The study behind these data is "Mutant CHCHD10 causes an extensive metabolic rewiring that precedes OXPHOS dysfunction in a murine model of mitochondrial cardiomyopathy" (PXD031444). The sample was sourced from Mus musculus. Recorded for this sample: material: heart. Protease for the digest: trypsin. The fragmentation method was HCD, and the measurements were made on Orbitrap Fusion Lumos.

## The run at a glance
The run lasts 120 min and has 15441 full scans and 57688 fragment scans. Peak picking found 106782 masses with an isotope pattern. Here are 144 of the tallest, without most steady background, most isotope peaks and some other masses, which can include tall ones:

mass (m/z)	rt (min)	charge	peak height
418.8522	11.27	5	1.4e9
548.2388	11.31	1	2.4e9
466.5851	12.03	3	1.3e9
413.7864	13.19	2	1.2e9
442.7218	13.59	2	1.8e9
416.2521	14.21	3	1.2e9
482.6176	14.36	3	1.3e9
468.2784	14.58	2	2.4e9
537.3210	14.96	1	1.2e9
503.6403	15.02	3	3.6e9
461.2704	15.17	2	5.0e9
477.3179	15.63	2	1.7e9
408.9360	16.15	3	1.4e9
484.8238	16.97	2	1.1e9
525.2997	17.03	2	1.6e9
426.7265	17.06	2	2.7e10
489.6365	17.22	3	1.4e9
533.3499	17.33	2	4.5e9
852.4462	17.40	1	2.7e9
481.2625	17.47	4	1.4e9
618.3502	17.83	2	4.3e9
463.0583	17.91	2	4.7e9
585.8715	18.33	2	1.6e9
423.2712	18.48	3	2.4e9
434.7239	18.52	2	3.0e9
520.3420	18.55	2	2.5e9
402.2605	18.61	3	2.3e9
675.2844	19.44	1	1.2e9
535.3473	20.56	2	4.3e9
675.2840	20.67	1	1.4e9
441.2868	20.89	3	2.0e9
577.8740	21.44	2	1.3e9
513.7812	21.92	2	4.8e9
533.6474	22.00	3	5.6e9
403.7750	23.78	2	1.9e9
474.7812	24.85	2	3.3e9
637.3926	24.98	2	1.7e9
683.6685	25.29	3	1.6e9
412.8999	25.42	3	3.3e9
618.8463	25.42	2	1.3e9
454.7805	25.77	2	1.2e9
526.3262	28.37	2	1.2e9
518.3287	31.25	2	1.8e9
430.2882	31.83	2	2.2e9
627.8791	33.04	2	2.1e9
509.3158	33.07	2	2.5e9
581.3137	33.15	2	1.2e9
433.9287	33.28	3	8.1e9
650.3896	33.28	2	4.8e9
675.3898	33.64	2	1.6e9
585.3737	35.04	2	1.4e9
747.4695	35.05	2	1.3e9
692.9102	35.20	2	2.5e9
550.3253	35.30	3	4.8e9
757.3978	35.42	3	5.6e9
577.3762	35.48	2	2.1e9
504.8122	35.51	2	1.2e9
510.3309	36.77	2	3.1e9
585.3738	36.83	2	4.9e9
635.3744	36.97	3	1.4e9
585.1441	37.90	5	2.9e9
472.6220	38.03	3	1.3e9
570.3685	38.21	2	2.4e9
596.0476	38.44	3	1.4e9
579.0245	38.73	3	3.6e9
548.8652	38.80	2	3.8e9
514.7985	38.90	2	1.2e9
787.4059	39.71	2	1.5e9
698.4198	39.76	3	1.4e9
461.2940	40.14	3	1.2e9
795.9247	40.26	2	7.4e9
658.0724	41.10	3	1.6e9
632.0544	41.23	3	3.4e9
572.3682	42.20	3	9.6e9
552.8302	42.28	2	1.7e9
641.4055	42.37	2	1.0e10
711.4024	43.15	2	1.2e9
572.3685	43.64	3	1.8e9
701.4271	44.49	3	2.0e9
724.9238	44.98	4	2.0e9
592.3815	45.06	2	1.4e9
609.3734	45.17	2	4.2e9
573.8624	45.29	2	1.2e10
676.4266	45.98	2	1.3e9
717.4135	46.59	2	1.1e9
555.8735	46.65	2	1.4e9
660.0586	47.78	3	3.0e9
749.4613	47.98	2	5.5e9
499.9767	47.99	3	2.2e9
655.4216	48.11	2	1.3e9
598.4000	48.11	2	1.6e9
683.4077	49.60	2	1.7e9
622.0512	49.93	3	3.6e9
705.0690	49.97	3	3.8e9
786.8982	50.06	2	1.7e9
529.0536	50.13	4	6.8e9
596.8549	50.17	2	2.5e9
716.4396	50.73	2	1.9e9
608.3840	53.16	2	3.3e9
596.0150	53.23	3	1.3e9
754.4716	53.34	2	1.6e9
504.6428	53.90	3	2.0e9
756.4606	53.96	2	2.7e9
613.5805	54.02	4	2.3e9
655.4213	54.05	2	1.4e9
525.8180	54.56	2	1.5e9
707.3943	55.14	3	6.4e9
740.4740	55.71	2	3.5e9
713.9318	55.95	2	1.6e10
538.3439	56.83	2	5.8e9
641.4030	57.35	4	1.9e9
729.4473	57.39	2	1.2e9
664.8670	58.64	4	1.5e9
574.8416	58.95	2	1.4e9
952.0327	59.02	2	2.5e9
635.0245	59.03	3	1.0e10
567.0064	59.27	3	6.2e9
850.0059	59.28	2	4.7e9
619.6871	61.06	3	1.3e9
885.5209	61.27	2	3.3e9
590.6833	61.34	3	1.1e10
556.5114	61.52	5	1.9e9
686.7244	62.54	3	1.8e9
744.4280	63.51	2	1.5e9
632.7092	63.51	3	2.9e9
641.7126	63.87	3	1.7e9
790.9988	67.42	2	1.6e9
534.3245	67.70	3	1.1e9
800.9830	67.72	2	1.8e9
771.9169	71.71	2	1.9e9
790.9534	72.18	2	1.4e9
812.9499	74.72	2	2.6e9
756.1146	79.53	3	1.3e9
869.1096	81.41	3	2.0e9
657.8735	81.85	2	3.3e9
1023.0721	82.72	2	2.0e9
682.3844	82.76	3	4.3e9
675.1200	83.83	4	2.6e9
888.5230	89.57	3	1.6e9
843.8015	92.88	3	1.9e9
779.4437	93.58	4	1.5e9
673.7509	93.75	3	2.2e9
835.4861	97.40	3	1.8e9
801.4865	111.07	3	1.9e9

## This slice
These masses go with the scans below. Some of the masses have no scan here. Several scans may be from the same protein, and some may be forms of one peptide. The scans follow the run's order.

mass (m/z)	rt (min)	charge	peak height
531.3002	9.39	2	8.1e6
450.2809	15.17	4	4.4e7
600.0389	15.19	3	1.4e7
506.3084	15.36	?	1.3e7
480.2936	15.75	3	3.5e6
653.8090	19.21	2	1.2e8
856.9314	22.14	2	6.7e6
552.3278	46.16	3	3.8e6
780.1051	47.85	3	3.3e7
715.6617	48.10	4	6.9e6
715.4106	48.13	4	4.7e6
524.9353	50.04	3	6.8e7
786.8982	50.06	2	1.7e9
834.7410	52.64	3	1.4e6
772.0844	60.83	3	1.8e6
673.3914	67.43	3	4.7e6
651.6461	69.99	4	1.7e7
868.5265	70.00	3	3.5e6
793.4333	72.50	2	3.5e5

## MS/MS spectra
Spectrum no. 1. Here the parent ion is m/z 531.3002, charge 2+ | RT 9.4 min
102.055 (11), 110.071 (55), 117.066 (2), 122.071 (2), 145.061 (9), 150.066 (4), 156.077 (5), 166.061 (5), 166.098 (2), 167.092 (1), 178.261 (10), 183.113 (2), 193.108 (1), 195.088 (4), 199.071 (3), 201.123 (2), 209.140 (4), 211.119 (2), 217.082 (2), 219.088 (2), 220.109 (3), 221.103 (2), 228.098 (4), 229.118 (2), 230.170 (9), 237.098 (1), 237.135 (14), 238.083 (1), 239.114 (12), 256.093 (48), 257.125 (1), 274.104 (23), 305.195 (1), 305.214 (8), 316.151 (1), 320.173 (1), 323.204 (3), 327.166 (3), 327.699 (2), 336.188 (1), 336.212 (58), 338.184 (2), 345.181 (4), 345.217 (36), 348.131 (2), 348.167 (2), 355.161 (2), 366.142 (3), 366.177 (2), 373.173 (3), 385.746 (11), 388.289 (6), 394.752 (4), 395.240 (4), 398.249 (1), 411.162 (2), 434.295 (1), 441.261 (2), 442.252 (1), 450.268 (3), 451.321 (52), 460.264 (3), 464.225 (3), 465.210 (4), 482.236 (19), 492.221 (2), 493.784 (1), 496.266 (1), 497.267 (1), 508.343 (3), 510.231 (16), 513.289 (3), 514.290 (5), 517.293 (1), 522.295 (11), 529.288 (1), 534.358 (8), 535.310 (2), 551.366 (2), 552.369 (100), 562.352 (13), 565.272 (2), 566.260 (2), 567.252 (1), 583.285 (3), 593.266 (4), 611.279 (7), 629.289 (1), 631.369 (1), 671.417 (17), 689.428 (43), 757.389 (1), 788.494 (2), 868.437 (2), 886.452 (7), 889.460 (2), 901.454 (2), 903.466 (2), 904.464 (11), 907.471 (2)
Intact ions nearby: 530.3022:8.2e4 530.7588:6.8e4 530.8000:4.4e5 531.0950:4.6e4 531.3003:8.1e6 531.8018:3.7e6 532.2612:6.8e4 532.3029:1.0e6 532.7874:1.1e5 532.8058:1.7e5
Putative IDs: {"GSEVHTK[+304.2071]": "very likely, 95%"}
Protein: Desmin (Des, P31001)
Marked peaks: 552.369: y2, 110.071: imm. H, 451.321: y1, 256.093: b3-H2O, 689.428: y3, 274.104: b3, 482.236: a5, 671.417: y3-H2O, 510.231: b5, 237.135: int(VH), 239.114: int(HT), 102.055: imm. E, 385.746: y4-H2O(2+), 522.295: parent-H2O(2+), 145.061: b2, 534.358: y2-H2O, 305.214: intact tag, 611.279: b6, 209.140: int(VH-CO), 394.752: y4(2+), 593.266: b6-H2O, 373.173: b4, 450.268: y5-H2O(2+), 583.285: a6, 199.071: int(SE-H2O), 366.177: int(EVH), 117.066: a2, 217.082: int(SE), 492.221: b5-H2O, 338.184: int(VHT), 788.494: y4, 221.103: int(HT-H2O), 348.167: int(EVH-H2O), 229.118: int(EV), 201.123: int(EV-CO), 211.119: int(HT-CO), 355.161: b4-H2O, 493.784: y6-H2O(2+), 320.173: int(VHT-H2O), 434.295: y1-NH3, 316.151: int(SEV)

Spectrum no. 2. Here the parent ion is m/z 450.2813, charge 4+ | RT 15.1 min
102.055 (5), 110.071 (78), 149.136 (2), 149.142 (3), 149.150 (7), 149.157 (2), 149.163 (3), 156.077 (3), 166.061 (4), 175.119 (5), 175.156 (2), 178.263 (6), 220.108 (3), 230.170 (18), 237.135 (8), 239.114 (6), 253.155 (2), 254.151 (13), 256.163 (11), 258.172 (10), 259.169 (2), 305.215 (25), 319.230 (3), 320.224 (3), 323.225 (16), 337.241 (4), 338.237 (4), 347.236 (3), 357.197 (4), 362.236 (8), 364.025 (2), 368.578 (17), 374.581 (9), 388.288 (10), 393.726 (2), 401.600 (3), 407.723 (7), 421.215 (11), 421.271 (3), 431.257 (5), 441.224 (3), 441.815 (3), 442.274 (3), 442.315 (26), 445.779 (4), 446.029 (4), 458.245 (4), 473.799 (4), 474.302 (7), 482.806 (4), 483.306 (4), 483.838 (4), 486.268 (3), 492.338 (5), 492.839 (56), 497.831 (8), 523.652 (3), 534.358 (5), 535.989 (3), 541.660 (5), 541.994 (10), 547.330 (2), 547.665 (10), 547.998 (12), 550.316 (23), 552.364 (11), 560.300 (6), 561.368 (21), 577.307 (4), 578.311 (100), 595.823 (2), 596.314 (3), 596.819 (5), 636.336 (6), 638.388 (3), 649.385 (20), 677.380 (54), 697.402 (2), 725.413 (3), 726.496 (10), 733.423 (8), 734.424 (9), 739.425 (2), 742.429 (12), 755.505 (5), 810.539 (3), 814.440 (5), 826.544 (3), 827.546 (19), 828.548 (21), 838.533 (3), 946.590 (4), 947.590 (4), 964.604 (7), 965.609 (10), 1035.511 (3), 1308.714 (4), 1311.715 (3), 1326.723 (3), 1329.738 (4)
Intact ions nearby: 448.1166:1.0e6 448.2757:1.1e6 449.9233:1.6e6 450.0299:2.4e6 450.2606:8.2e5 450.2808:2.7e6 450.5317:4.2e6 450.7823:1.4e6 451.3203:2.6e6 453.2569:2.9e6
Putative IDs: {"[+304.2071]-GSEVHTK[+304.2071]K[+304.2071]": "near certain, 99%"}
Protein: Desmin (Des, P31001)
Marked peaks: 578.311: b3, 110.071: imm. H, 492.839: y3(2+), 677.380: b4, 442.315: y2(2+), 305.215: intact tag, 550.316: a3, 561.368: y4(2+), 649.385: a4, 552.364: y4-H2O(2+), 374.581: y4(3+), 362.236: b1, 237.135: int(VH), 407.723: b5(2+), 239.114: int(HT), 560.300: b3-H2O, 102.055: imm. E, 431.257: b2-H2O, 814.440: b5, 534.358: int(TK[+304.2071]), 445.779: parent-H2O(4+), 483.838: y3-H2O(2+), 446.029: parent-NH3(4+), 458.245: b6(2+), 421.271: a2

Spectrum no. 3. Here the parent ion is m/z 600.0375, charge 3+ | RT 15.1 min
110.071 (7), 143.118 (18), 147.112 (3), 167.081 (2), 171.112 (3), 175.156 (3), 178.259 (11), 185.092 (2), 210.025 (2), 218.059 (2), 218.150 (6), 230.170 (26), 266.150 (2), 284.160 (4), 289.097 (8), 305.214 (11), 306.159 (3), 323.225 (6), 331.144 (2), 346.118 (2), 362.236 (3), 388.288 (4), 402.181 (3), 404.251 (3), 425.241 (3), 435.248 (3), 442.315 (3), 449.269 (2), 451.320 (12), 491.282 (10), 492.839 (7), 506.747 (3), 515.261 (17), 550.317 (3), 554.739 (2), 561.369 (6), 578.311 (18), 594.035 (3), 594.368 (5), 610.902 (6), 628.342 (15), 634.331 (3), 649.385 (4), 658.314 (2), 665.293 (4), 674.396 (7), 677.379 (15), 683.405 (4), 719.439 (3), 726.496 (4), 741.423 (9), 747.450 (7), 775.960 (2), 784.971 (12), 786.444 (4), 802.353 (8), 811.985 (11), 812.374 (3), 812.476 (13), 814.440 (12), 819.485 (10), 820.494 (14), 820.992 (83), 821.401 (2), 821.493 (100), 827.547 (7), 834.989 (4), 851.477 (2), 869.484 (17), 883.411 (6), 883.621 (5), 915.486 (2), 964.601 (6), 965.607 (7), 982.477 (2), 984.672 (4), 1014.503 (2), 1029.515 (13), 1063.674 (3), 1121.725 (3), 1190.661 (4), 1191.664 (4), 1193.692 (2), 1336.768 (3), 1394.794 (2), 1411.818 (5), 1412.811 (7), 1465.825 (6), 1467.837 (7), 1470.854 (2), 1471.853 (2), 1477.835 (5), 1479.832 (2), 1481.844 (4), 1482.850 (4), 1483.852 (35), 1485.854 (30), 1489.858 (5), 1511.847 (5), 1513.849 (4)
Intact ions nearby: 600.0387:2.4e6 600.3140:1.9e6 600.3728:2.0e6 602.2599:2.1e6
The same neutral mass as scan 2, in a different charge state and at about the same time. Recurring here: scan 2's b1, b3, b4, b5, y2(2+), y3(2+) and y4(2+).
Putative IDs: {"[+304.2071]-GSEVHTK[+304.2071]K[+304.2071]": "near certain, 99%"}
Protein: Desmin (Des, P31001)
Marked peaks: 578.311: b3, 677.379: b4, 451.320: y1, 814.440: b5, 305.214: intact tag, 492.839: y3(2+), 110.071: imm. H, 674.396: b7(2+), 610.902: y5(2+), 561.369: y4(2+), 883.621: y2, 594.368: parent-NH3(3+), 984.672: y3, 649.385: a4, 786.444: a5, 1121.725: y4, 550.317: a3, 594.035: parent-H2O(3+), 362.236: b1, 442.315: y2(2+), 449.269: b2, 915.486: b6

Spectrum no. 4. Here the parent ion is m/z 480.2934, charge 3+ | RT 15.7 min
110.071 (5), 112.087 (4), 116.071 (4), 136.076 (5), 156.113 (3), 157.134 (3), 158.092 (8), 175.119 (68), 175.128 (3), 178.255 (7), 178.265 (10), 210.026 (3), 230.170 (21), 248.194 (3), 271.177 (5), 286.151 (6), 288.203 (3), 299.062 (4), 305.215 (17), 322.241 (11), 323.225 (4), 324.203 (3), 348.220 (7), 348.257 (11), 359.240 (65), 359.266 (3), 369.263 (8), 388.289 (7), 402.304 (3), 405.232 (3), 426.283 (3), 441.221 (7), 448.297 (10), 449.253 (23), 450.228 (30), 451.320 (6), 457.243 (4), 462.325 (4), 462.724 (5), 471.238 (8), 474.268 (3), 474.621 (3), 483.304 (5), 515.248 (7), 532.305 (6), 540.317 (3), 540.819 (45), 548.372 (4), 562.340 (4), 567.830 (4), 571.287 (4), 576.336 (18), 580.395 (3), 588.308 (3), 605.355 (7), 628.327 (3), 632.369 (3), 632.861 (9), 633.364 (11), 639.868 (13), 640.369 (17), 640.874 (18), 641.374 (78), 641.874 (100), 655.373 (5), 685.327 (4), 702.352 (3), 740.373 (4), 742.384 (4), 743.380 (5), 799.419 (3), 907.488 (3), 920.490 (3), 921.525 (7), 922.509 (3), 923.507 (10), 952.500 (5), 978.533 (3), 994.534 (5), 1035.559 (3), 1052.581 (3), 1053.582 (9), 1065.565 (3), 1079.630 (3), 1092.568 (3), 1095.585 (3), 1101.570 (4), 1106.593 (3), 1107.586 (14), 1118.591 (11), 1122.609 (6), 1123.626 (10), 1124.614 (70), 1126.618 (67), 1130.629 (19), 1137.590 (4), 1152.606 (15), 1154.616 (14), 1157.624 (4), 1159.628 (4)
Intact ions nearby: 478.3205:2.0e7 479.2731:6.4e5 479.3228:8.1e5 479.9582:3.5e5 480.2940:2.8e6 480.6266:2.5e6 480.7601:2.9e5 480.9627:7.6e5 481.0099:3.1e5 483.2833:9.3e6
Putative IDs: {"[+304.2071]-K[+304.2071]NNDALR": "near certain, 99%"}
Protein: Desmin (Des, P31001)
Marked peaks: 175.119: y1, 359.240: y3, 540.819: b4(2+), 576.336: b5(2+), 305.215: intact tag, 369.263: b1(2+), 158.092: y1-NH3, 532.305: b4-NH3(2+), 271.177: y2-NH3, 483.304: b3(2+), 457.243: y4-NH3, 685.327: y6-NH3, 571.287: y5-NH3, 112.087: imm. R-NH3, 288.203: y2, 702.352: y6, 588.308: y5, 474.621: parent-NH3(3+), 426.283: b2(2+), 474.268: y4

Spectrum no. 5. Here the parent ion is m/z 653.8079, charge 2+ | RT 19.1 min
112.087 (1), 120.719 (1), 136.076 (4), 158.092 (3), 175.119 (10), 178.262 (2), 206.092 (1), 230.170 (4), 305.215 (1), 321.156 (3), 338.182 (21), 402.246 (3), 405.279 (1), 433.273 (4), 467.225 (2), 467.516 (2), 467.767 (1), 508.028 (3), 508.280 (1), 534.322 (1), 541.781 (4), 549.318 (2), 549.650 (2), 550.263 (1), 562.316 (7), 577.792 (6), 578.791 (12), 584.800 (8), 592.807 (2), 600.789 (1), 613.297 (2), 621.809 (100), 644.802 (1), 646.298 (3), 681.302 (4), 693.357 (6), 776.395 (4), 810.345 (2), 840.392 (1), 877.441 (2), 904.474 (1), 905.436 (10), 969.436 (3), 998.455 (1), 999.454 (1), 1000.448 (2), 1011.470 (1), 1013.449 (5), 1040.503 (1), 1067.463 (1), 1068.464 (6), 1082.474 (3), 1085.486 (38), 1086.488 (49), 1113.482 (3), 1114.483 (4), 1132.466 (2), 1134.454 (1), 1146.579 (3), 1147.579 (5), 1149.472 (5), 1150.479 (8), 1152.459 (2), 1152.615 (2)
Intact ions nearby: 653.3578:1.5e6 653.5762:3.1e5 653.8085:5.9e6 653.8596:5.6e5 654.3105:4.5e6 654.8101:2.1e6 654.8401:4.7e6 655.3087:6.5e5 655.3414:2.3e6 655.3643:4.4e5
Putative IDs: {"[+304.2071]-QEMM[+15.9949]EYR": "very likely, 95%"}
Protein: Desmin (Des, P31001)
Marked peaks: 621.809: parent-CH4SO(2+), 338.182: y2, 905.436: b5-CH4SO, 175.119: y1, 562.316: b2, 693.357: b3, 681.302: y5-CH4SO, 1114.483: b6-H2O, 433.273: b1, 776.395: b4-CH4SO, 136.076: imm. Y, 321.156: y2-NH3, 158.092: y1-NH3, 969.436: b5, 810.345: y6-CH4SO, 467.225: y3, 840.392: b4, 534.322: a2, 305.215: intact tag, 405.279: a1, 550.263: y4-CH4SO, 644.802: parent-H2O(2+), 112.087: imm. R-NH3

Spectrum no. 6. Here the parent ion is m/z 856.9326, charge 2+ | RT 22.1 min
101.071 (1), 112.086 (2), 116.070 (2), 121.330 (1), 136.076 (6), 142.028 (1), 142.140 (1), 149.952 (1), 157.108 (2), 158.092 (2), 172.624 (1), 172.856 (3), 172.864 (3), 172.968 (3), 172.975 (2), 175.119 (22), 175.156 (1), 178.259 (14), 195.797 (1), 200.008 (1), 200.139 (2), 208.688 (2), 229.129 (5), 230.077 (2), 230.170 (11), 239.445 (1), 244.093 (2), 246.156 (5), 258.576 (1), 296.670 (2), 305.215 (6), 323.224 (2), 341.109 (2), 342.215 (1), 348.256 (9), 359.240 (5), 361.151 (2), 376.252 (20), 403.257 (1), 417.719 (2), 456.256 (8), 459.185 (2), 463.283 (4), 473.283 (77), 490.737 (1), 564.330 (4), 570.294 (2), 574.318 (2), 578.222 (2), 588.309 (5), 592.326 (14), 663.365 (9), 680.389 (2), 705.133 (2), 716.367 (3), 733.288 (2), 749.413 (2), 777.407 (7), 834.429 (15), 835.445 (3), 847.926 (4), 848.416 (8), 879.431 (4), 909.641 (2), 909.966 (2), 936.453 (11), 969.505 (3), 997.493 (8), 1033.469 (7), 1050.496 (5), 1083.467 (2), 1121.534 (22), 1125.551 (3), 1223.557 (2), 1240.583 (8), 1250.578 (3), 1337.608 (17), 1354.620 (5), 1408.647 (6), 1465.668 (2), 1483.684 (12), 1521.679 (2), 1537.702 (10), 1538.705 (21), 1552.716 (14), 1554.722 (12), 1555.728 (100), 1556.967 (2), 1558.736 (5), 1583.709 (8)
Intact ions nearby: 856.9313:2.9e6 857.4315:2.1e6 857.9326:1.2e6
Putative IDs: {"[+304.2071]-ASEANGYQDNIAR": "near certain, 99%"}
Protein: Desmin (Des, P31001)
Marked peaks: 473.283: y4, 1121.534: y10, 175.119: y1, 376.252: b1, 1337.608: y12, 834.429: b6, 592.326: b3, 936.453: y8, 663.365: b4, 348.256: a1, 997.493: b7, 848.416: parent-NH3(2+), 456.256: y4-NH3, 1240.583: b9, 777.407: b5, 1033.469: y9-NH3, 136.076: imm. Y, 305.215: intact tag, 588.309: y5, 246.156: y2, 1050.496: y9, 229.129: y2-NH3, 1354.620: b10, 359.240: y3, 463.283: b2, 879.431: y7, 847.926: parent-H2O(2+), 564.330: a3, 1250.578: y11, 716.367: y6, 1125.551: b8, 1223.557: b9-NH3, 157.108: y1-H2O, 749.413: a5, 158.092: y1-NH3, 230.077: int(DN), 112.086: imm. R-NH3, 244.093: int(QD), 570.294: y5-H2O, 574.318: b3-H2O, 342.215: y3-NH3, 101.071: imm. Q

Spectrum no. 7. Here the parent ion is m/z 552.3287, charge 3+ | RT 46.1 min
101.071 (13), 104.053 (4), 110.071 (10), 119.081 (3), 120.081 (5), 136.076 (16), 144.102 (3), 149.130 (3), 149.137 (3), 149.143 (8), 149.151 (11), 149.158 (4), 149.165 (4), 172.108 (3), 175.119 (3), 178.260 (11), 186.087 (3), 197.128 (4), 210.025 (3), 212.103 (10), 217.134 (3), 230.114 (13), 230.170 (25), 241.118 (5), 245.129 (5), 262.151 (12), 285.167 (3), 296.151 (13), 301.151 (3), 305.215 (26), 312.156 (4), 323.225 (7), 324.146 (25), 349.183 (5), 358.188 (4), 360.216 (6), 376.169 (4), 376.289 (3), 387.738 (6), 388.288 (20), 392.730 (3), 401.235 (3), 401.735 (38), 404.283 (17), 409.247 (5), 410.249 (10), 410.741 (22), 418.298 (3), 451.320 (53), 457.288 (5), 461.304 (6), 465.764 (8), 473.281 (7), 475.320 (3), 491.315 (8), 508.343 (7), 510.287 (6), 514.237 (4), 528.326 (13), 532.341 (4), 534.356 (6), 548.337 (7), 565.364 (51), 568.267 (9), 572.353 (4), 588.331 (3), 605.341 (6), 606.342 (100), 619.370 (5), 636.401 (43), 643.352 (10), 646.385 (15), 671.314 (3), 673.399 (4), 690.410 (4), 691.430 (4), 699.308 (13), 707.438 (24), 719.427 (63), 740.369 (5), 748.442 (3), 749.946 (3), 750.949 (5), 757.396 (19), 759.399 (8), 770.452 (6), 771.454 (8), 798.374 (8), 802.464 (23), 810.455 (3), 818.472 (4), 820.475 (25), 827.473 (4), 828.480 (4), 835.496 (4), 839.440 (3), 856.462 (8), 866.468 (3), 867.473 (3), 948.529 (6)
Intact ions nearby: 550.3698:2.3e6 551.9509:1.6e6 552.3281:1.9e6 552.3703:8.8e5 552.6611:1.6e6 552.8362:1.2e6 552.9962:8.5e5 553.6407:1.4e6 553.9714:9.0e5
Putative IDs: {"[+304.2071]-VSDLTQAANK[+304.2071]": "near certain, 99%"}
Protein: Desmin (Des, P31001)
Marked peaks: 606.342: b3, 719.427: b4, 451.320: y1, 565.364: y2, 636.401: y3, 305.215: intact tag, 820.475: b5, 707.438: y4, 802.464: b5-H2O, 404.283: b1, 101.071: imm. Q, 230.114: int(TQ), 212.103: int(TQ-H2O), 491.315: b2, 548.337: y2-NH3, 948.529: b6, 619.370: y3-NH3, 691.430: a4, 818.472: y5-NH3, 690.410: y4-NH3, 835.496: y5, 588.331: b3-H2O, 376.289: a1, 301.151: int(TQA), 186.087: int(AN)

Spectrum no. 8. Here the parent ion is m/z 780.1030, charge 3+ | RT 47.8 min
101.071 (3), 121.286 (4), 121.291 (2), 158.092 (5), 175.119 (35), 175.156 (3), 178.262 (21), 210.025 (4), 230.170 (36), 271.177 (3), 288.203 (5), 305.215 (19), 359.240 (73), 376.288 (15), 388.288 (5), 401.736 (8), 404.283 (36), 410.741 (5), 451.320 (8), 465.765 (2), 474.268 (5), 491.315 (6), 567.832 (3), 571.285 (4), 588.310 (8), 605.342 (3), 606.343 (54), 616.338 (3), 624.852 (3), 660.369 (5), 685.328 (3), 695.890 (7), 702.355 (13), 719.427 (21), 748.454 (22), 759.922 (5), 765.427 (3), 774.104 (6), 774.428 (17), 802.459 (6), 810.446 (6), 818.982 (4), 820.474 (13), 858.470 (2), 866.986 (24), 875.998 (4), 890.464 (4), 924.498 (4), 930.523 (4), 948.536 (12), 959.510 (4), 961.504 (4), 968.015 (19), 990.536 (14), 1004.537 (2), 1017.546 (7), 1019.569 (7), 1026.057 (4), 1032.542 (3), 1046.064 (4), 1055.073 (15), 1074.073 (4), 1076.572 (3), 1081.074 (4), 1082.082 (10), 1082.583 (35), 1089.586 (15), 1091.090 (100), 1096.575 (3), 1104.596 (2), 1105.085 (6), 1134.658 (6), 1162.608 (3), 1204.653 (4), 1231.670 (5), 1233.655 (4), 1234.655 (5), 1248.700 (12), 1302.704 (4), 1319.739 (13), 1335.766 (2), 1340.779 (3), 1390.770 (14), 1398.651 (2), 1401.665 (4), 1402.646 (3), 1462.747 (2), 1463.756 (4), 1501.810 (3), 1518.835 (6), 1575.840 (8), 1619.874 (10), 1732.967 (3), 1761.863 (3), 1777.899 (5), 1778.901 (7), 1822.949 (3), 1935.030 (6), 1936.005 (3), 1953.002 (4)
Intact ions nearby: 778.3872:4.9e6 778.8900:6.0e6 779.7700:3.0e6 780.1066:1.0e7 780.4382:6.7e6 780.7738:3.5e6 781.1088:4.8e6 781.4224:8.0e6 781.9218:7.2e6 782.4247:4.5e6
Against scan 7, the neutral mass is about 683.32 Da heavier. The peaks in common include scan 7's b1, b2, b3, b4, b5 and b6. Shifted by that mass: that scan's y1 to 1134.658 (y7 here), y2 to 1248.700 (y8 here), y3 to 1319.739 (y9 here), y4 to 1390.770 (y10 here), y5 to 1518.835 (y11 here).
Putative IDs: {"[+304.2071]-VSDLTQAANK[+304.2071]NNDALR": "near certain, 99%"}
Protein: Desmin (Des, P31001)
Marked peaks: 359.240: y3, 606.343: b3, 404.283: b1, 175.119: y1, 866.986: y13(2+), 719.427: b4, 305.215: intact tag, 968.015: y15(2+), 774.428: parent-NH3(3+), 376.288: a1, 990.536: b13(2+), 1390.770: y10, 820.474: b5, 702.355: y6, 1319.739: y9, 1248.700: y8, 948.536: b6, 1619.874: y12, 588.310: y5, 1019.569: b7, 695.890: y10(2+), 1017.546: b14-NH3(2+), 1518.835: y11, 491.315: b2, 1134.658: y7, 802.459: b5-H2O, 774.104: parent-H2O(3+), 810.446: y12(2+), 1935.030: y15, 660.369: y9(2+), 474.268: y4, 759.922: y11(2+), 288.203: y2, 158.092: y1-NH3, 1231.670: y8-NH3, 571.285: y5-NH3, 1026.057: b14(2+), 959.510: y15-NH3(2+), 1204.653: b9, 930.523: b6-H2O, 818.982: b10(2+), 924.498: y14(2+), 1302.704: y9-NH3, 875.998: b11(2+), 624.852: y8(2+), 685.328: y6-NH3, 1501.810: y11-NH3, 1732.967: y13, 271.177: y2-NH3, 567.832: y7(2+), 616.338: y8-NH3(2+), 101.071: imm. Q, 858.470: y13-NH3(2+)

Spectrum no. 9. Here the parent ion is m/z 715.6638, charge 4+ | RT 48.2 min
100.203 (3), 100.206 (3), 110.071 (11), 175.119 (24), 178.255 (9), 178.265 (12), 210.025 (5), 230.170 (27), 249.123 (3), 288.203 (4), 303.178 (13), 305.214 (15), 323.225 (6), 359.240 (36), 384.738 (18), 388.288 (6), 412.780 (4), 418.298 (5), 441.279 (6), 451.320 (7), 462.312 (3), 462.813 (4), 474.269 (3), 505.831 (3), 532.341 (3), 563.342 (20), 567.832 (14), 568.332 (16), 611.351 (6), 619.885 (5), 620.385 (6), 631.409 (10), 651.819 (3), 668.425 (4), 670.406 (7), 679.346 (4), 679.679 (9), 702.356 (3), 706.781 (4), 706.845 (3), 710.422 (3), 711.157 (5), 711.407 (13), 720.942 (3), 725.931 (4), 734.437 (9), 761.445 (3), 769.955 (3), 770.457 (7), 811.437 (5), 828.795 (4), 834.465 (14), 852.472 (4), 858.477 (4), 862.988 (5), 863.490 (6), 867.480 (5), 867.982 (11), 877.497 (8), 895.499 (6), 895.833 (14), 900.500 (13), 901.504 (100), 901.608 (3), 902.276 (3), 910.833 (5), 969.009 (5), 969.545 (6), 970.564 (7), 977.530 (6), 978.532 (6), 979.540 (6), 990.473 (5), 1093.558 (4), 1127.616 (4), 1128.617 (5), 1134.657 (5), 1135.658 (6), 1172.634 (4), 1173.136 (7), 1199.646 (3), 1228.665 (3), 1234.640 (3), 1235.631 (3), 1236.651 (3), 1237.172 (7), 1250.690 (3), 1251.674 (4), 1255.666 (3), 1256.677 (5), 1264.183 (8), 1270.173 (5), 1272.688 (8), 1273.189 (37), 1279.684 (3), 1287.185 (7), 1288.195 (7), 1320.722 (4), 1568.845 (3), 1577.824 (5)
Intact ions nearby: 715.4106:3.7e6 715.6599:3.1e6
Putative IDs: {"[+304.2071]-SK[+304.2071]VSDLTQAAN[+0.9840]K[+304.2071]NNDALR at M+1": "very likely, 90%"}
Protein: Desmin (Des, P31001)
Marked peaks: 359.240: y3, 175.119: y1, 563.342: b5(2+), 568.332: y7(2+) isotope, 305.214: intact tag, 895.833: b17(3+) isotope, 567.832: y7(2+), 711.407: parent-NH3(4+) isotope, 867.982: y13(2+) isotope, 734.437: b8(2+), 770.457: b9(2+) isotope, 670.406: b7(2+), 895.499: b17(3+), 863.490: b11(2+) isotope, 1135.658: y7 isotope, 620.385: b6(2+) isotope, 619.885: b6(2+), 711.157: parent-NH3(4+), 862.988: b11(2+), 1134.657: y7, 867.480: y13(2+), 1320.722: y9, 288.203: y2, 462.813: b3(2+) isotope, 725.931: b8-NH3(2+), 858.477: y13-H2O(2+), 412.780: b2(2+), 505.831: b4(2+), 769.955: b9(2+), 702.356: y6, 462.312: b3(2+), 761.445: b9-NH3(2+), 474.269: y4, 1250.690: b15(2+)

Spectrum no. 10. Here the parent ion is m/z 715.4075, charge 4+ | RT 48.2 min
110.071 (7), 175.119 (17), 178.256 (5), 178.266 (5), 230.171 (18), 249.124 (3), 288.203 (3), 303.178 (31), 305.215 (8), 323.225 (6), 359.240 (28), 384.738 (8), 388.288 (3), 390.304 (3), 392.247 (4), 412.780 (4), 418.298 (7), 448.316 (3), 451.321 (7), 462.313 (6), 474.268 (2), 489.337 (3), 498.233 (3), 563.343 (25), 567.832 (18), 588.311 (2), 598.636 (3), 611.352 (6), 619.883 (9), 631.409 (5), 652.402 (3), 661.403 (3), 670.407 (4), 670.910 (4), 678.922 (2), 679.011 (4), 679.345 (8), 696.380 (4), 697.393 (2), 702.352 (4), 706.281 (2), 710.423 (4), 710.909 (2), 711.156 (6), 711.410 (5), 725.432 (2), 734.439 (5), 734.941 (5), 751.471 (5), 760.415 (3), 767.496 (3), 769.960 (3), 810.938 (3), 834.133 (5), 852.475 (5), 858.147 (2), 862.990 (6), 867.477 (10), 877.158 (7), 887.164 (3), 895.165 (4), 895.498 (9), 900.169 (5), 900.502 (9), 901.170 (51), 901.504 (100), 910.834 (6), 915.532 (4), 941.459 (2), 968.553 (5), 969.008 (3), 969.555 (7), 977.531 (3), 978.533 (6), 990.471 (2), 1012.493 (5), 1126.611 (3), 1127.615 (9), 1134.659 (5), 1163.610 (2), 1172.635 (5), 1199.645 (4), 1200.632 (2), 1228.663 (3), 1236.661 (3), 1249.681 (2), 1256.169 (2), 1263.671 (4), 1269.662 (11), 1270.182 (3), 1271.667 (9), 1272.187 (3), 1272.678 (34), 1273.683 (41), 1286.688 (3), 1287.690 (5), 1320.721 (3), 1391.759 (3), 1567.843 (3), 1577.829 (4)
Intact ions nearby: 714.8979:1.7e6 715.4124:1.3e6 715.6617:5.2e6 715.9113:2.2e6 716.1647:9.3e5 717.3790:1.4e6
Compared with scan 8, the neutral mass is about 520.31 Da heavier. The peaks in common include that scan's y1, y2, y3, y4, y5, y6, y7 and y7(2+).
Putative IDs: {"[+304.2071]-SK[+304.2071]VSDLTQAAN[+0.9840]K[+304.2071]NNDALR": "near certain, 99%"}
Protein: Desmin (Des, P31001)
Marked peaks: 359.240: y3, 563.343: b5(2+), 567.832: y7(2+), 175.119: y1, 867.477: y13(2+), 619.883: b6(2+), 305.215: intact tag, 462.313: b3(2+), 862.990: b11(2+), 711.156: parent-NH3(4+), 834.133: b15(3+), 1134.659: y7, 711.410: parent-NH3(4+) isotope, 734.941: b8(2+) isotope, 734.439: b8(2+), 392.247: b1, 412.780: b2(2+), 702.352: y6, 670.910: b7(2+) isotope, 670.407: b7(2+), 696.380: y10(2+), 1391.759: y10, 288.203: y2, 810.938: y12(2+), 760.415: y11(2+), 769.960: b9(2+), 661.403: b7-H2O(2+), 1320.721: y9, 710.909: parent-H2O(4+), 588.311: y5, 474.268: y4, 1249.681: y8, 725.432: b8-H2O(2+)

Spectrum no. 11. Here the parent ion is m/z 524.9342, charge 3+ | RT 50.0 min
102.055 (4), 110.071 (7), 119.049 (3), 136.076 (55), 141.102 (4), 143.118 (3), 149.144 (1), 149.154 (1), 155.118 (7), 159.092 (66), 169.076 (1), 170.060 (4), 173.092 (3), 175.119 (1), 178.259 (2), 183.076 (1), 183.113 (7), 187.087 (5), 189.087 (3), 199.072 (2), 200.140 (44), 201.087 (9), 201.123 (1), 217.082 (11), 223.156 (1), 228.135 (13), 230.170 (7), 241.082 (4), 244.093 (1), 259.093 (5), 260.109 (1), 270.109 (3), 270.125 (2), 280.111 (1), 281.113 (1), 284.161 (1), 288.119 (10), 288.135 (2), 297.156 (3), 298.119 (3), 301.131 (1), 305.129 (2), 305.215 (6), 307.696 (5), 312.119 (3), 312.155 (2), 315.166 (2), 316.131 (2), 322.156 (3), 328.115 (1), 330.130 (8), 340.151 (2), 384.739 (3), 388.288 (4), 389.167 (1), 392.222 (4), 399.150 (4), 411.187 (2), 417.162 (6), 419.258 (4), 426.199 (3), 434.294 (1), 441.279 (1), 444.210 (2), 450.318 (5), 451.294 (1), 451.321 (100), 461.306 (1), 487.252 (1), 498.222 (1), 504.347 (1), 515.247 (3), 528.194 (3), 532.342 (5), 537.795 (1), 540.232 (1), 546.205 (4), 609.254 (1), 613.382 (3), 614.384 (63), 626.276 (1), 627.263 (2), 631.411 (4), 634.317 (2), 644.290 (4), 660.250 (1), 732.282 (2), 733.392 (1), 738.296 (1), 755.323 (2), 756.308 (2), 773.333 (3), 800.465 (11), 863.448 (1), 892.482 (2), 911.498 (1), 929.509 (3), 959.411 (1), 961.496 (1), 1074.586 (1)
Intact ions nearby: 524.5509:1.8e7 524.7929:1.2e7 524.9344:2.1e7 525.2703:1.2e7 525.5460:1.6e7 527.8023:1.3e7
Putative IDs: {"NISEAEEWYK[+304.2071]": "near certain, 99%"}
Protein: Desmin (Des, P31001)
Marked peaks: 451.321: y1, 159.092: imm. W, 614.384: y2, 136.076: imm. Y, 200.140: a2, 228.135: b2, 800.465: y3, 217.082: int(SE), 288.119: int(SEA), 201.087: int(EA), 330.130: int(EAE), 183.113: int(IS-H2O), 305.215: intact tag, 417.162: int(SEAE), 259.093: int(EE), 307.696: y2(2+), 392.222: y3-NH3(2+), 102.055: imm. E, 644.290: b6, 241.082: int(EE-H2O), 426.199: b4-H2O, 773.333: b7, 312.119: int(EAE-H2O), 297.156: b3-H2O, 189.087: int(SE-CO), 929.509: y4, 515.247: b5, 298.119: int(EW-H2O), 270.109: int(SEA-H2O), 173.092: int(EA-CO), 315.166: b3, 756.308: b7-NH3, 199.072: int(SE-H2O), 627.263: b6-NH3, 316.131: int(EW), 755.323: b7-H2O, 444.210: b4, 288.135: int(EW-CO), 911.498: y4-H2O, 183.076: int(EA-H2O), 959.411: b8, 626.276: b6-H2O, 487.252: a5, 434.294: y1-NH3, 201.123: int(IS), 498.222: b5-NH3

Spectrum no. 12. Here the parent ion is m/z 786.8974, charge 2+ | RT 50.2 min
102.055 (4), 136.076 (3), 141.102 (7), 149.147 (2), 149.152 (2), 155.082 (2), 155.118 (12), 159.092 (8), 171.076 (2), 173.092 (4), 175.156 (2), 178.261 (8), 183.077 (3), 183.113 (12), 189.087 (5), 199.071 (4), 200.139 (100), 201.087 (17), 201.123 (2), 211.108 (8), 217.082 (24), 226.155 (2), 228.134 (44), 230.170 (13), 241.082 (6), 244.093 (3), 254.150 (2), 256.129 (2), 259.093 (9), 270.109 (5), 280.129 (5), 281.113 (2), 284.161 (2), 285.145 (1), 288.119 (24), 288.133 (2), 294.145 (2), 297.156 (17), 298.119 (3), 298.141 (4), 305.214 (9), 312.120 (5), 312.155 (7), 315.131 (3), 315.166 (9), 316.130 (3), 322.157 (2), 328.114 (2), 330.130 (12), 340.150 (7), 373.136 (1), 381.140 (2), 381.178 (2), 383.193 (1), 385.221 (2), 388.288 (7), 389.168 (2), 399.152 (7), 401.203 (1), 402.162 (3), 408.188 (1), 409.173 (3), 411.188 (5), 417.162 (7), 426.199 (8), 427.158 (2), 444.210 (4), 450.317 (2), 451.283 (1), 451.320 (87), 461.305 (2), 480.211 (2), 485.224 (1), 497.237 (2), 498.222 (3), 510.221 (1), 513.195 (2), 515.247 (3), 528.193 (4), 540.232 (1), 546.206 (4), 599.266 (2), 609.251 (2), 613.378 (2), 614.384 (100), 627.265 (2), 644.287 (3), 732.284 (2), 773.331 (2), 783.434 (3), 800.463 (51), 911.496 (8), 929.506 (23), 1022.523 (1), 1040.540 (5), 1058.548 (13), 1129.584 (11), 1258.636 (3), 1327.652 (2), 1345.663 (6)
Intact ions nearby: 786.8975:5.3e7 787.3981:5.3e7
The same neutral mass as scan 11, in a different charge state and at about the same time. Recurring here: that scan's b4, b5, b6, b7, y1, y2, y3 and y4.
Putative IDs: {"NISEAEEWYK[+304.2071]": "near certain, 99%"}
Protein: Desmin (Des, P31001)
Marked peaks: 200.139: a2, 614.384: y2, 451.320: y1, 800.463: y3, 228.134: b2, 288.119: int(SEA), 217.082: int(SE), 929.506: y4, 201.087: int(EA), 297.156: b3-H2O, 1058.548: y5, 330.130: int(EAE), 183.113: int(IS-H2O), 1129.584: y6, 259.093: int(EE), 315.166: b3, 305.214: intact tag, 159.092: imm. W, 211.108: b2-NH3, 911.496: y4-H2O, 426.199: b4-H2O, 417.162: int(SEAE), 1345.663: y8, 241.082: int(EE-H2O), 270.109: int(SEA-H2O), 312.120: int(EAE-H2O), 189.087: int(SE-CO), 1040.540: y5-H2O, 444.210: b4, 173.092: int(EA-CO), 199.071: int(SE-H2O), 102.055: imm. E, 298.141: b3-NH3, 644.287: b6, 515.247: b5, 783.434: y3-NH3, 298.119: int(EW-H2O), 498.222: b5-NH3, 183.077: int(EA-H2O), 1258.636: y7, 136.076: imm. Y, 316.130: int(EW), 627.265: b6-NH3, 201.123: int(IS), 773.331: b7, 497.237: b5-H2O, 1327.652: y8-H2O, 288.133: int(EW-CO), 401.203: int(ISEA)

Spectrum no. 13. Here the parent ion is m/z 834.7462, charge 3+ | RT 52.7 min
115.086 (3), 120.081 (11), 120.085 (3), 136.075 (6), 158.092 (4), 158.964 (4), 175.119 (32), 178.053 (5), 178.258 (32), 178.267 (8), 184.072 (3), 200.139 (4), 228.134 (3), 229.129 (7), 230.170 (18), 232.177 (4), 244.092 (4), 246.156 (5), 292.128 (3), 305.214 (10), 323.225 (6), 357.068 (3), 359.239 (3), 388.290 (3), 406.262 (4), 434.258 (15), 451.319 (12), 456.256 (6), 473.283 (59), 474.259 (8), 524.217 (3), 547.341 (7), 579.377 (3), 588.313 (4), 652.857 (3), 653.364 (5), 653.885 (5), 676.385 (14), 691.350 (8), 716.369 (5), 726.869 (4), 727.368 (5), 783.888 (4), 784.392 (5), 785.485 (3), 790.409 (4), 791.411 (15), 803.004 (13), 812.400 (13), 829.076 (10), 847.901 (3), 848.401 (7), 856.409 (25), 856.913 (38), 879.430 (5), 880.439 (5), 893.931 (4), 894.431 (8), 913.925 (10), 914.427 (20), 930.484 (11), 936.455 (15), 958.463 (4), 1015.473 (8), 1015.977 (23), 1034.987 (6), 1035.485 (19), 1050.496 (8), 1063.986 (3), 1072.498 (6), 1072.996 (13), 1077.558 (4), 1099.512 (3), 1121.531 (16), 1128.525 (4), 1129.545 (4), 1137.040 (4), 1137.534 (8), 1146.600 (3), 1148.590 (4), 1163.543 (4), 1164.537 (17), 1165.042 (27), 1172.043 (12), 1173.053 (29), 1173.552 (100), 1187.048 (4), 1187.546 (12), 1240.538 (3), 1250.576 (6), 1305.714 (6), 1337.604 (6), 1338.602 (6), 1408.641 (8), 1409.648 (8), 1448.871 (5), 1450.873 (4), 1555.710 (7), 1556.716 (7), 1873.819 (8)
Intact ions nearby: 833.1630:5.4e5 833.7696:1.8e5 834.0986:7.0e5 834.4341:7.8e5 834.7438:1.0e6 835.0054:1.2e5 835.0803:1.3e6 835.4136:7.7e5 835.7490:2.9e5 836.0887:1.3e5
Relative to scan 6, the neutral mass is about 789.37 Da heavier. The peaks in common include that scan's y5, y6, y7, y8, y9, y10, y11 and y12.
Putative IDs: {"[+304.2071]-ELEDRFASEANGYQDNIAR": "near certain, 99%"}
Protein: Desmin (Des, P31001)
Marked peaks: 473.283: y4, 856.913: y15(2+) isotope, 175.119: y1, 856.409: y15(2+), 914.427: y16(2+) isotope, 1121.531: y10, 936.455: y8, 434.258: b1, 791.411: b4, 676.385: b3, 1072.996: b16(2+) isotope, 812.400: b12(2+), 120.081: imm. F, 930.484: b5-NH3, 913.925: y16(2+), 305.214: intact tag, 829.076: parent-NH3(3+), 474.259: b5(2+), 1050.496: y9, 894.431: b13(2+) isotope, 691.350: b9(2+), 1015.473: b15(2+), 1408.641: y13, 1409.648: y13 isotope, 1556.716: y14 isotope, 229.129: y2-NH3, 1555.710: y14, 547.341: b2, 136.075: imm. Y, 1338.602: y12 isotope, 1337.604: y12, 1072.498: b16(2+), 1250.576: y11, 1034.987: y18(2+), 456.256: y4-NH3, 784.392: b11(2+) isotope, 246.156: y2, 716.369: y6, 727.368: b10(2+) isotope, 879.430: y7, 588.313: y5, 783.888: b11(2+), 200.139: int(NI-CO), 726.869: b10(2+), 158.092: y1-NH3, 893.931: b13(2+), 1148.590: b7-NH3, 244.092: int(QD), 406.262: a1, 1077.558: b6-NH3, 359.239: y3, 1063.986: b16-NH3(2+), 847.901: y15-NH3(2+), 228.134: int(NI), 292.128: int(YQ)

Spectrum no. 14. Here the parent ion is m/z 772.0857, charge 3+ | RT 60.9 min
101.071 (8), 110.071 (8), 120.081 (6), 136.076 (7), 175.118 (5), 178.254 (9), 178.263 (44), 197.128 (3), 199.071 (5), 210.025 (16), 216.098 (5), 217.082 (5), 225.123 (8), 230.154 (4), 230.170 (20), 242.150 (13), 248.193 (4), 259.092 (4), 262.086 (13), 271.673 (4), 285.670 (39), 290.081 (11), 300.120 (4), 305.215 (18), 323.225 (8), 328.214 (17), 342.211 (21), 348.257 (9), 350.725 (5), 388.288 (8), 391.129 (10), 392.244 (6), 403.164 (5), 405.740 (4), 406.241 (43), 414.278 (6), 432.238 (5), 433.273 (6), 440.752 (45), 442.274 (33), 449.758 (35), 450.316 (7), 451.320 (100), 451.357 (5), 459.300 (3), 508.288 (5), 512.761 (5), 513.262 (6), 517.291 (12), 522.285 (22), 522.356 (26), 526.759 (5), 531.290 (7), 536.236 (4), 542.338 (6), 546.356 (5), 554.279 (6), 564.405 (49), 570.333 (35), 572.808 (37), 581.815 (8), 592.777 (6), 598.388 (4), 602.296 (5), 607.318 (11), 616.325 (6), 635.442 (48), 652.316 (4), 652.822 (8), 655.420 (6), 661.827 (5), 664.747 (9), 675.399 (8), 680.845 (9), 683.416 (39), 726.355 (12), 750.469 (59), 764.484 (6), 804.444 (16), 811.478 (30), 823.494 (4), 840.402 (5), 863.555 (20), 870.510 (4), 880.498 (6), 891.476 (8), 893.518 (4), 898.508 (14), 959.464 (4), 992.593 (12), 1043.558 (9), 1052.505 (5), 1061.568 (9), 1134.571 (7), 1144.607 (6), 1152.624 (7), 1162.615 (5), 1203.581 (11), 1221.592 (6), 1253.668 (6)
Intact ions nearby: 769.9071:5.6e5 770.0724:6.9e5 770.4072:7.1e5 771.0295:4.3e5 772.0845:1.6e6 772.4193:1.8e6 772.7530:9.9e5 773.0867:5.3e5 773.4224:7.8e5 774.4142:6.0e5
Putative IDs: {"[+304.2071]-HQIQSYTC[+57.0215]EIDALK[+304.2071]": "near certain, 99%"}
Protein: Desmin (Des, P31001)
Marked peaks: 451.320: y1, 750.469: y4, 564.405: y2, 635.442: y3, 440.752: b5-H2O(2+), 406.241: b4(2+), 285.670: b2(2+), 683.416: b3, 572.808: b7-H2O(2+), 570.333: b2, 449.758: b5(2+), 442.274: b1, 811.478: b4, 522.285: b6-H2O(2+), 342.211: b3(2+), 863.555: y5, 305.215: intact tag, 898.508: b5, 262.086: int(TC[+57.0215]), 242.150: int(QI), 726.355: b9(2+), 992.593: y6, 290.081: int(C[+57.0215]E), 391.129: int(TC[+57.0215]E), 1043.558: b6-H2O, 1061.568: b6, 101.071: imm. Q, 110.071: imm. H, 581.815: b7(2+), 652.822: b8-H2O(2+), 1152.624: y7, 136.076: imm. Y, 531.290: b6(2+), 1144.607: b7-H2O, 414.278: a1, 880.498: b5-H2O, 542.338: a2, 655.420: a3, 1253.668: y8, 1162.615: b7, 661.827: b8(2+), 216.098: int(QS), 840.402: b11(2+), 403.164: int(C[+57.0215]EI), 870.510: a5

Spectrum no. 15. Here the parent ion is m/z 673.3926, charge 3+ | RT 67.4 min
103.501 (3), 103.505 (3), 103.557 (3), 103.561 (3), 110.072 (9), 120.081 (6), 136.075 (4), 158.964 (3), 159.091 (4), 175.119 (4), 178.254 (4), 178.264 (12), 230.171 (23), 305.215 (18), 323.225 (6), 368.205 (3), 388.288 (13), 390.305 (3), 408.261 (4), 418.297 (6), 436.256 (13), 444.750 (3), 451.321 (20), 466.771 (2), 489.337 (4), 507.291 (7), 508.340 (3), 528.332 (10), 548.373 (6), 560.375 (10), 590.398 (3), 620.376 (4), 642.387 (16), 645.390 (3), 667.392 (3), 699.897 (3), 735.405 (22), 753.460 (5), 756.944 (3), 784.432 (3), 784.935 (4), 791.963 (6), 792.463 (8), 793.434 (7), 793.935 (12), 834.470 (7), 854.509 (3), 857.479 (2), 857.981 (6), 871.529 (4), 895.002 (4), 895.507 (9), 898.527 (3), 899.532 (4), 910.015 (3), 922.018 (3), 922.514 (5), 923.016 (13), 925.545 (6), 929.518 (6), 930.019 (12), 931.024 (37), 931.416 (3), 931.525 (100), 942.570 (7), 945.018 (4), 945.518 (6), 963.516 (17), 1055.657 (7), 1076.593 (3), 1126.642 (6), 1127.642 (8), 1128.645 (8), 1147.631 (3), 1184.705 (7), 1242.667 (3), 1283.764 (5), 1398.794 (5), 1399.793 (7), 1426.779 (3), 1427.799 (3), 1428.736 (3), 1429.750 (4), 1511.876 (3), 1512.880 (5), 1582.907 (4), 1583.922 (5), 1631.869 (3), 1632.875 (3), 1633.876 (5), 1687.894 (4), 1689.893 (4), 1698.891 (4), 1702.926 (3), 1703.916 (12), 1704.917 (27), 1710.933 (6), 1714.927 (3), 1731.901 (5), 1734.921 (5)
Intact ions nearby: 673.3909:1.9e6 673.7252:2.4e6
Putative IDs: {"[+304.2071]-MALDVEIATYRK[+304.2071]": "near certain, 99%"}
Protein: Desmin (Des, P31001)
Marked peaks: 735.405: b4, 451.321: y1, 305.215: intact tag, 963.516: b6, 642.387: y8(2+), 436.256: b1, 528.332: y6(2+), 792.463: y11(2+) isotope, 942.570: y5, 507.291: b2, 1399.793: y9 isotope, 1055.657: y6, 834.470: b5, 1184.705: y7, 791.963: y11(2+), 945.518: b6-H2O, 925.545: y5-NH3, 1583.922: y11 isotope, 1283.764: y8, 1398.794: y9, 753.460: y3-NH3, 136.075: imm. Y, 1582.907: y11, 408.261: a1, 620.376: b3, 784.935: b11(2+) isotope, 871.529: y4, 854.509: y4-NH3, 1076.593: b7, 784.432: b11(2+), 1147.631: b8, 590.398: y2-NH3, 699.897: y9(2+), 1511.876: y10, 667.392: parent-H2O(3+)

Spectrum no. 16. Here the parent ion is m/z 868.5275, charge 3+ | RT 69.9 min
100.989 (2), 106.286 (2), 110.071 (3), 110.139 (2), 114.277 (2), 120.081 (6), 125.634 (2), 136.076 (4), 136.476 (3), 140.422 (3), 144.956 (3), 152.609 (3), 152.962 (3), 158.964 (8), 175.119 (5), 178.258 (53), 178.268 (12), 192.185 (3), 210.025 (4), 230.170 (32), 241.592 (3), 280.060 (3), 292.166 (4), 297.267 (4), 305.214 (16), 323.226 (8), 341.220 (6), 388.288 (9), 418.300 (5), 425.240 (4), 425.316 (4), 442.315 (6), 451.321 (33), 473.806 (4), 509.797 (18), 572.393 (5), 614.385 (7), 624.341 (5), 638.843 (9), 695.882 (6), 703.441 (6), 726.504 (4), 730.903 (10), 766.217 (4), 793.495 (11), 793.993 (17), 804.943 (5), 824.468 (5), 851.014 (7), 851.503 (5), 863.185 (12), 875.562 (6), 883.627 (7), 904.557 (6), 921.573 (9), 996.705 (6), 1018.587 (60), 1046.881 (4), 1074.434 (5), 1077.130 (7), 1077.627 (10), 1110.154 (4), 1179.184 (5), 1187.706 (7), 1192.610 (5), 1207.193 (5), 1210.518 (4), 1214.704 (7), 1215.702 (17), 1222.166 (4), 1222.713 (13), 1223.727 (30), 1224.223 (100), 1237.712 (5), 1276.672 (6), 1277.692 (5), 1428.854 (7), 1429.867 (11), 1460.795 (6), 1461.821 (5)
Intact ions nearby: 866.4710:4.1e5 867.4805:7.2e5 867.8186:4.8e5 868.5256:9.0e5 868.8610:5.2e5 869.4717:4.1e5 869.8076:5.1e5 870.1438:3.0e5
Putative IDs: {"[+304.2071]-RIESLN[+0.9840]EEIAFLK[+304.2071]K[+304.2071]": "near certain, 98%"}
Protein: Desmin (Des, P31001)
Marked peaks: 1018.587: b6, 451.321: y1, 509.797: b6(2+), 793.993: y8(2+) isotope, 305.214: intact tag, 793.495: y8(2+), 730.903: b10(2+), 1077.627: b13(2+) isotope, 638.843: b8(2+), 851.014: y9(2+), 883.627: y2, 1077.130: b13(2+), 120.081: imm. F, 442.315: y2(2+), 1276.672: b8, 703.441: b3, 996.705: y3, 1460.795: b10, 572.393: y4(2+)

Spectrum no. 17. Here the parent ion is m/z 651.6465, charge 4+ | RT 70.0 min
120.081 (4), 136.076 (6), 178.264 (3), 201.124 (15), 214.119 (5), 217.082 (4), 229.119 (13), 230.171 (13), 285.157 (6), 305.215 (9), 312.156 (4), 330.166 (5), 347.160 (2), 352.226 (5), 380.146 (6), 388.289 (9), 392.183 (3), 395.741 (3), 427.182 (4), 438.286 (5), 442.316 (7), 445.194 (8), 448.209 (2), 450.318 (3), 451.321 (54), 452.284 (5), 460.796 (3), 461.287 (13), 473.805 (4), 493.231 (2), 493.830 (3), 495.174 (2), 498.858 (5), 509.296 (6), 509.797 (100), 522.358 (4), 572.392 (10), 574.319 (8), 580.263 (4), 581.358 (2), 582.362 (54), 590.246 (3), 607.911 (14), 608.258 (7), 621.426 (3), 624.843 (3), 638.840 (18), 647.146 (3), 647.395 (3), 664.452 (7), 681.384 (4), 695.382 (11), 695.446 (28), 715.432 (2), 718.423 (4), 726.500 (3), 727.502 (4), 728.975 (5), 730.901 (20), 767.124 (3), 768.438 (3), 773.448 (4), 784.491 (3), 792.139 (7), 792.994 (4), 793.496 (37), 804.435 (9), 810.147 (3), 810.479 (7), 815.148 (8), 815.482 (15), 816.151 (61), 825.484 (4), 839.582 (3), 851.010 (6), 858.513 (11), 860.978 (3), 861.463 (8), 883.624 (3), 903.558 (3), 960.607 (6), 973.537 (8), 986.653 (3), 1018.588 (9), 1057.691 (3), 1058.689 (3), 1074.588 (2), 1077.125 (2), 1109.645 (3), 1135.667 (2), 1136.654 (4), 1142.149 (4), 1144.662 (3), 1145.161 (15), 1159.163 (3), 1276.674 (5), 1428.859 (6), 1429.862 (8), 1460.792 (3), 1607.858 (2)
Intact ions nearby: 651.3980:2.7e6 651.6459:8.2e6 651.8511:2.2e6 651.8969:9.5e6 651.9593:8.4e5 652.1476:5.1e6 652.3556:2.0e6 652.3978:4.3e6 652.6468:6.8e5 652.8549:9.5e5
The same neutral mass as scan 16, in a different charge state and at about the same time. The peaks in common include that scan's b10(2+), b13(2+), y1, y2, y2(2+), y4(2+), y8(2+) and y9(2+).
Putative IDs: {"[+304.2071]-RIESLN[+0.9840]EEIAFLK[+304.2071]K[+304.2071]": "near certain, 99%"}
Protein: Desmin (Des, P31001)
Marked peaks: 509.797: b6(2+), 451.321: y1, 793.496: y8(2+), 730.901: b10(2+), 638.840: b8(2+), 201.124: int(SL), 607.911: y5(2+), 229.119: int(LN[+0.9840]), 695.382: b9(2+), 572.392: y4(2+), 1018.588: b6, 804.435: b11(2+), 305.215: intact tag, 445.194: int(ESLN[+0.9840]), 574.319: b7(2+), 664.452: y6(2+), 442.316: y2(2+), 851.010: y9(2+), 452.284: b5(2+), 330.166: int(IES), 1276.674: b8, 352.226: b3(2+), 498.858: y3(2+), 728.975: y7(2+), 773.448: b4-NH3, 718.423: b13(3+), 217.082: int(ES), 312.156: int(IES-H2O), 120.081: imm. F, 395.741: b4(2+), 903.558: b5, 784.491: y8-H2O(2+), 883.624: y2, 1460.792: b10, 647.146: parent-H2O(4+), 647.395: parent-NH3(4+), 860.978: b12(2+), 1077.125: b13(2+), 1607.858: b11

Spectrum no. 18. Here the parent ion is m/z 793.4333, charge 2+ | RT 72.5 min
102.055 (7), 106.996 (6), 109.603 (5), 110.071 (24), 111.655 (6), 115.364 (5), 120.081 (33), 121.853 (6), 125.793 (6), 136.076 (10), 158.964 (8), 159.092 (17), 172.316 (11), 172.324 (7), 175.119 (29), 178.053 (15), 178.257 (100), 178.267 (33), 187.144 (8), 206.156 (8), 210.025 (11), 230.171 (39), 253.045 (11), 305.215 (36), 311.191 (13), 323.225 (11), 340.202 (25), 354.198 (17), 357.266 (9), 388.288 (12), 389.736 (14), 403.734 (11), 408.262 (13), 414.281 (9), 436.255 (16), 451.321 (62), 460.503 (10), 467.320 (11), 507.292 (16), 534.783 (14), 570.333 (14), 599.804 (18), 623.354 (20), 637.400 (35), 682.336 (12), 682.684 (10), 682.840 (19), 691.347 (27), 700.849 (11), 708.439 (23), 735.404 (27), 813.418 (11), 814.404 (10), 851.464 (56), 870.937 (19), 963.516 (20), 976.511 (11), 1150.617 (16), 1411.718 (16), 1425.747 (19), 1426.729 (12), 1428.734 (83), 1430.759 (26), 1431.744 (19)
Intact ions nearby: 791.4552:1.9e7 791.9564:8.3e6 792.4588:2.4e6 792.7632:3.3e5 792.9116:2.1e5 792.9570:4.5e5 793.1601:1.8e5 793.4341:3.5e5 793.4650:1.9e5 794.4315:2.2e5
Compared with scan 15, this peptide measures about 432.30 Da lighter. Recurring here: scan 15's b1, b2, b4 and b6. Shifted by that mass: that scan's y6 to 623.354 (y5 here), y8 to 851.464 (y7 here), y11 to 1150.617 (y10 here).
Putative IDs: {"[+304.2071]-MALDVEIATYR": "near certain, 98%"}
Protein: Desmin (Des, P31001)
Marked peaks: 851.464: y7, 305.215: intact tag, 175.119: y1, 735.404: b4, 623.354: y5, 963.516: b6, 507.292: b2, 1150.617: y10, 436.255: b1, 408.262: a1, 136.076: imm. Y, 102.055: imm. E

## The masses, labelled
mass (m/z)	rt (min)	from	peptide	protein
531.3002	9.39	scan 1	GSEVHTK[+304.2071]	Des
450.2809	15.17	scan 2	[+304.2071]-GSEVHTK[+304.2071]K[+304.2071]	Des
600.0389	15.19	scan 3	[+304.2071]-GSEVHTK[+304.2071]K[+304.2071]	Des
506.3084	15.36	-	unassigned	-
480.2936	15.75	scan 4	[+304.2071]-K[+304.2071]NNDALR	Des
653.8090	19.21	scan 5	[+304.2071]-QEMM[+15.9949]EYR	Des
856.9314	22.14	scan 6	[+304.2071]-ASEANGYQDNIAR	Des
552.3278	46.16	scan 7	[+304.2071]-VSDLTQAANK[+304.2071]	Des
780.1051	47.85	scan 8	[+304.2071]-VSDLTQAANK[+304.2071]NNDALR	Des
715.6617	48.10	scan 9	[+304.2071]-SK[+304.2071]VSDLTQAAN[+0.9840]K[+304.2071]NNDALR at M+1	Des
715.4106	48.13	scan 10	[+304.2071]-SK[+304.2071]VSDLTQAAN[+0.9840]K[+304.2071]NNDALR	Des
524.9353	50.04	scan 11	NISEAEEWYK[+304.2071]	Des
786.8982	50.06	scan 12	NISEAEEWYK[+304.2071]	Des
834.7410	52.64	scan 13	[+304.2071]-ELEDRFASEANGYQDNIAR	Des
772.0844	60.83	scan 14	[+304.2071]-HQIQSYTC[+57.0215]EIDALK[+304.2071]	Des
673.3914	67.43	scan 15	[+304.2071]-MALDVEIATYRK[+304.2071]	Des
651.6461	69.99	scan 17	[+304.2071]-RIESLN[+0.9840]EEIAFLK[+304.2071]K[+304.2071]	Des
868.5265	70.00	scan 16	[+304.2071]-RIESLN[+0.9840]EEIAFLK[+304.2071]K[+304.2071]	Des
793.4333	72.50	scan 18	[+304.2071]-MALDVEIATYR	Des

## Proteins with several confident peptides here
- Scans 1, 2, 3, 4, 5, 6, 7, 8, 9, 10, 11, 12, 13, 14, 15, 16, 17 and 18: 14 peptides of Desmin (Des, P31001). These scans cover residues 227-240, 287-314, 318-338, 350-368, 395-406 and 436-443 of its 469 residues.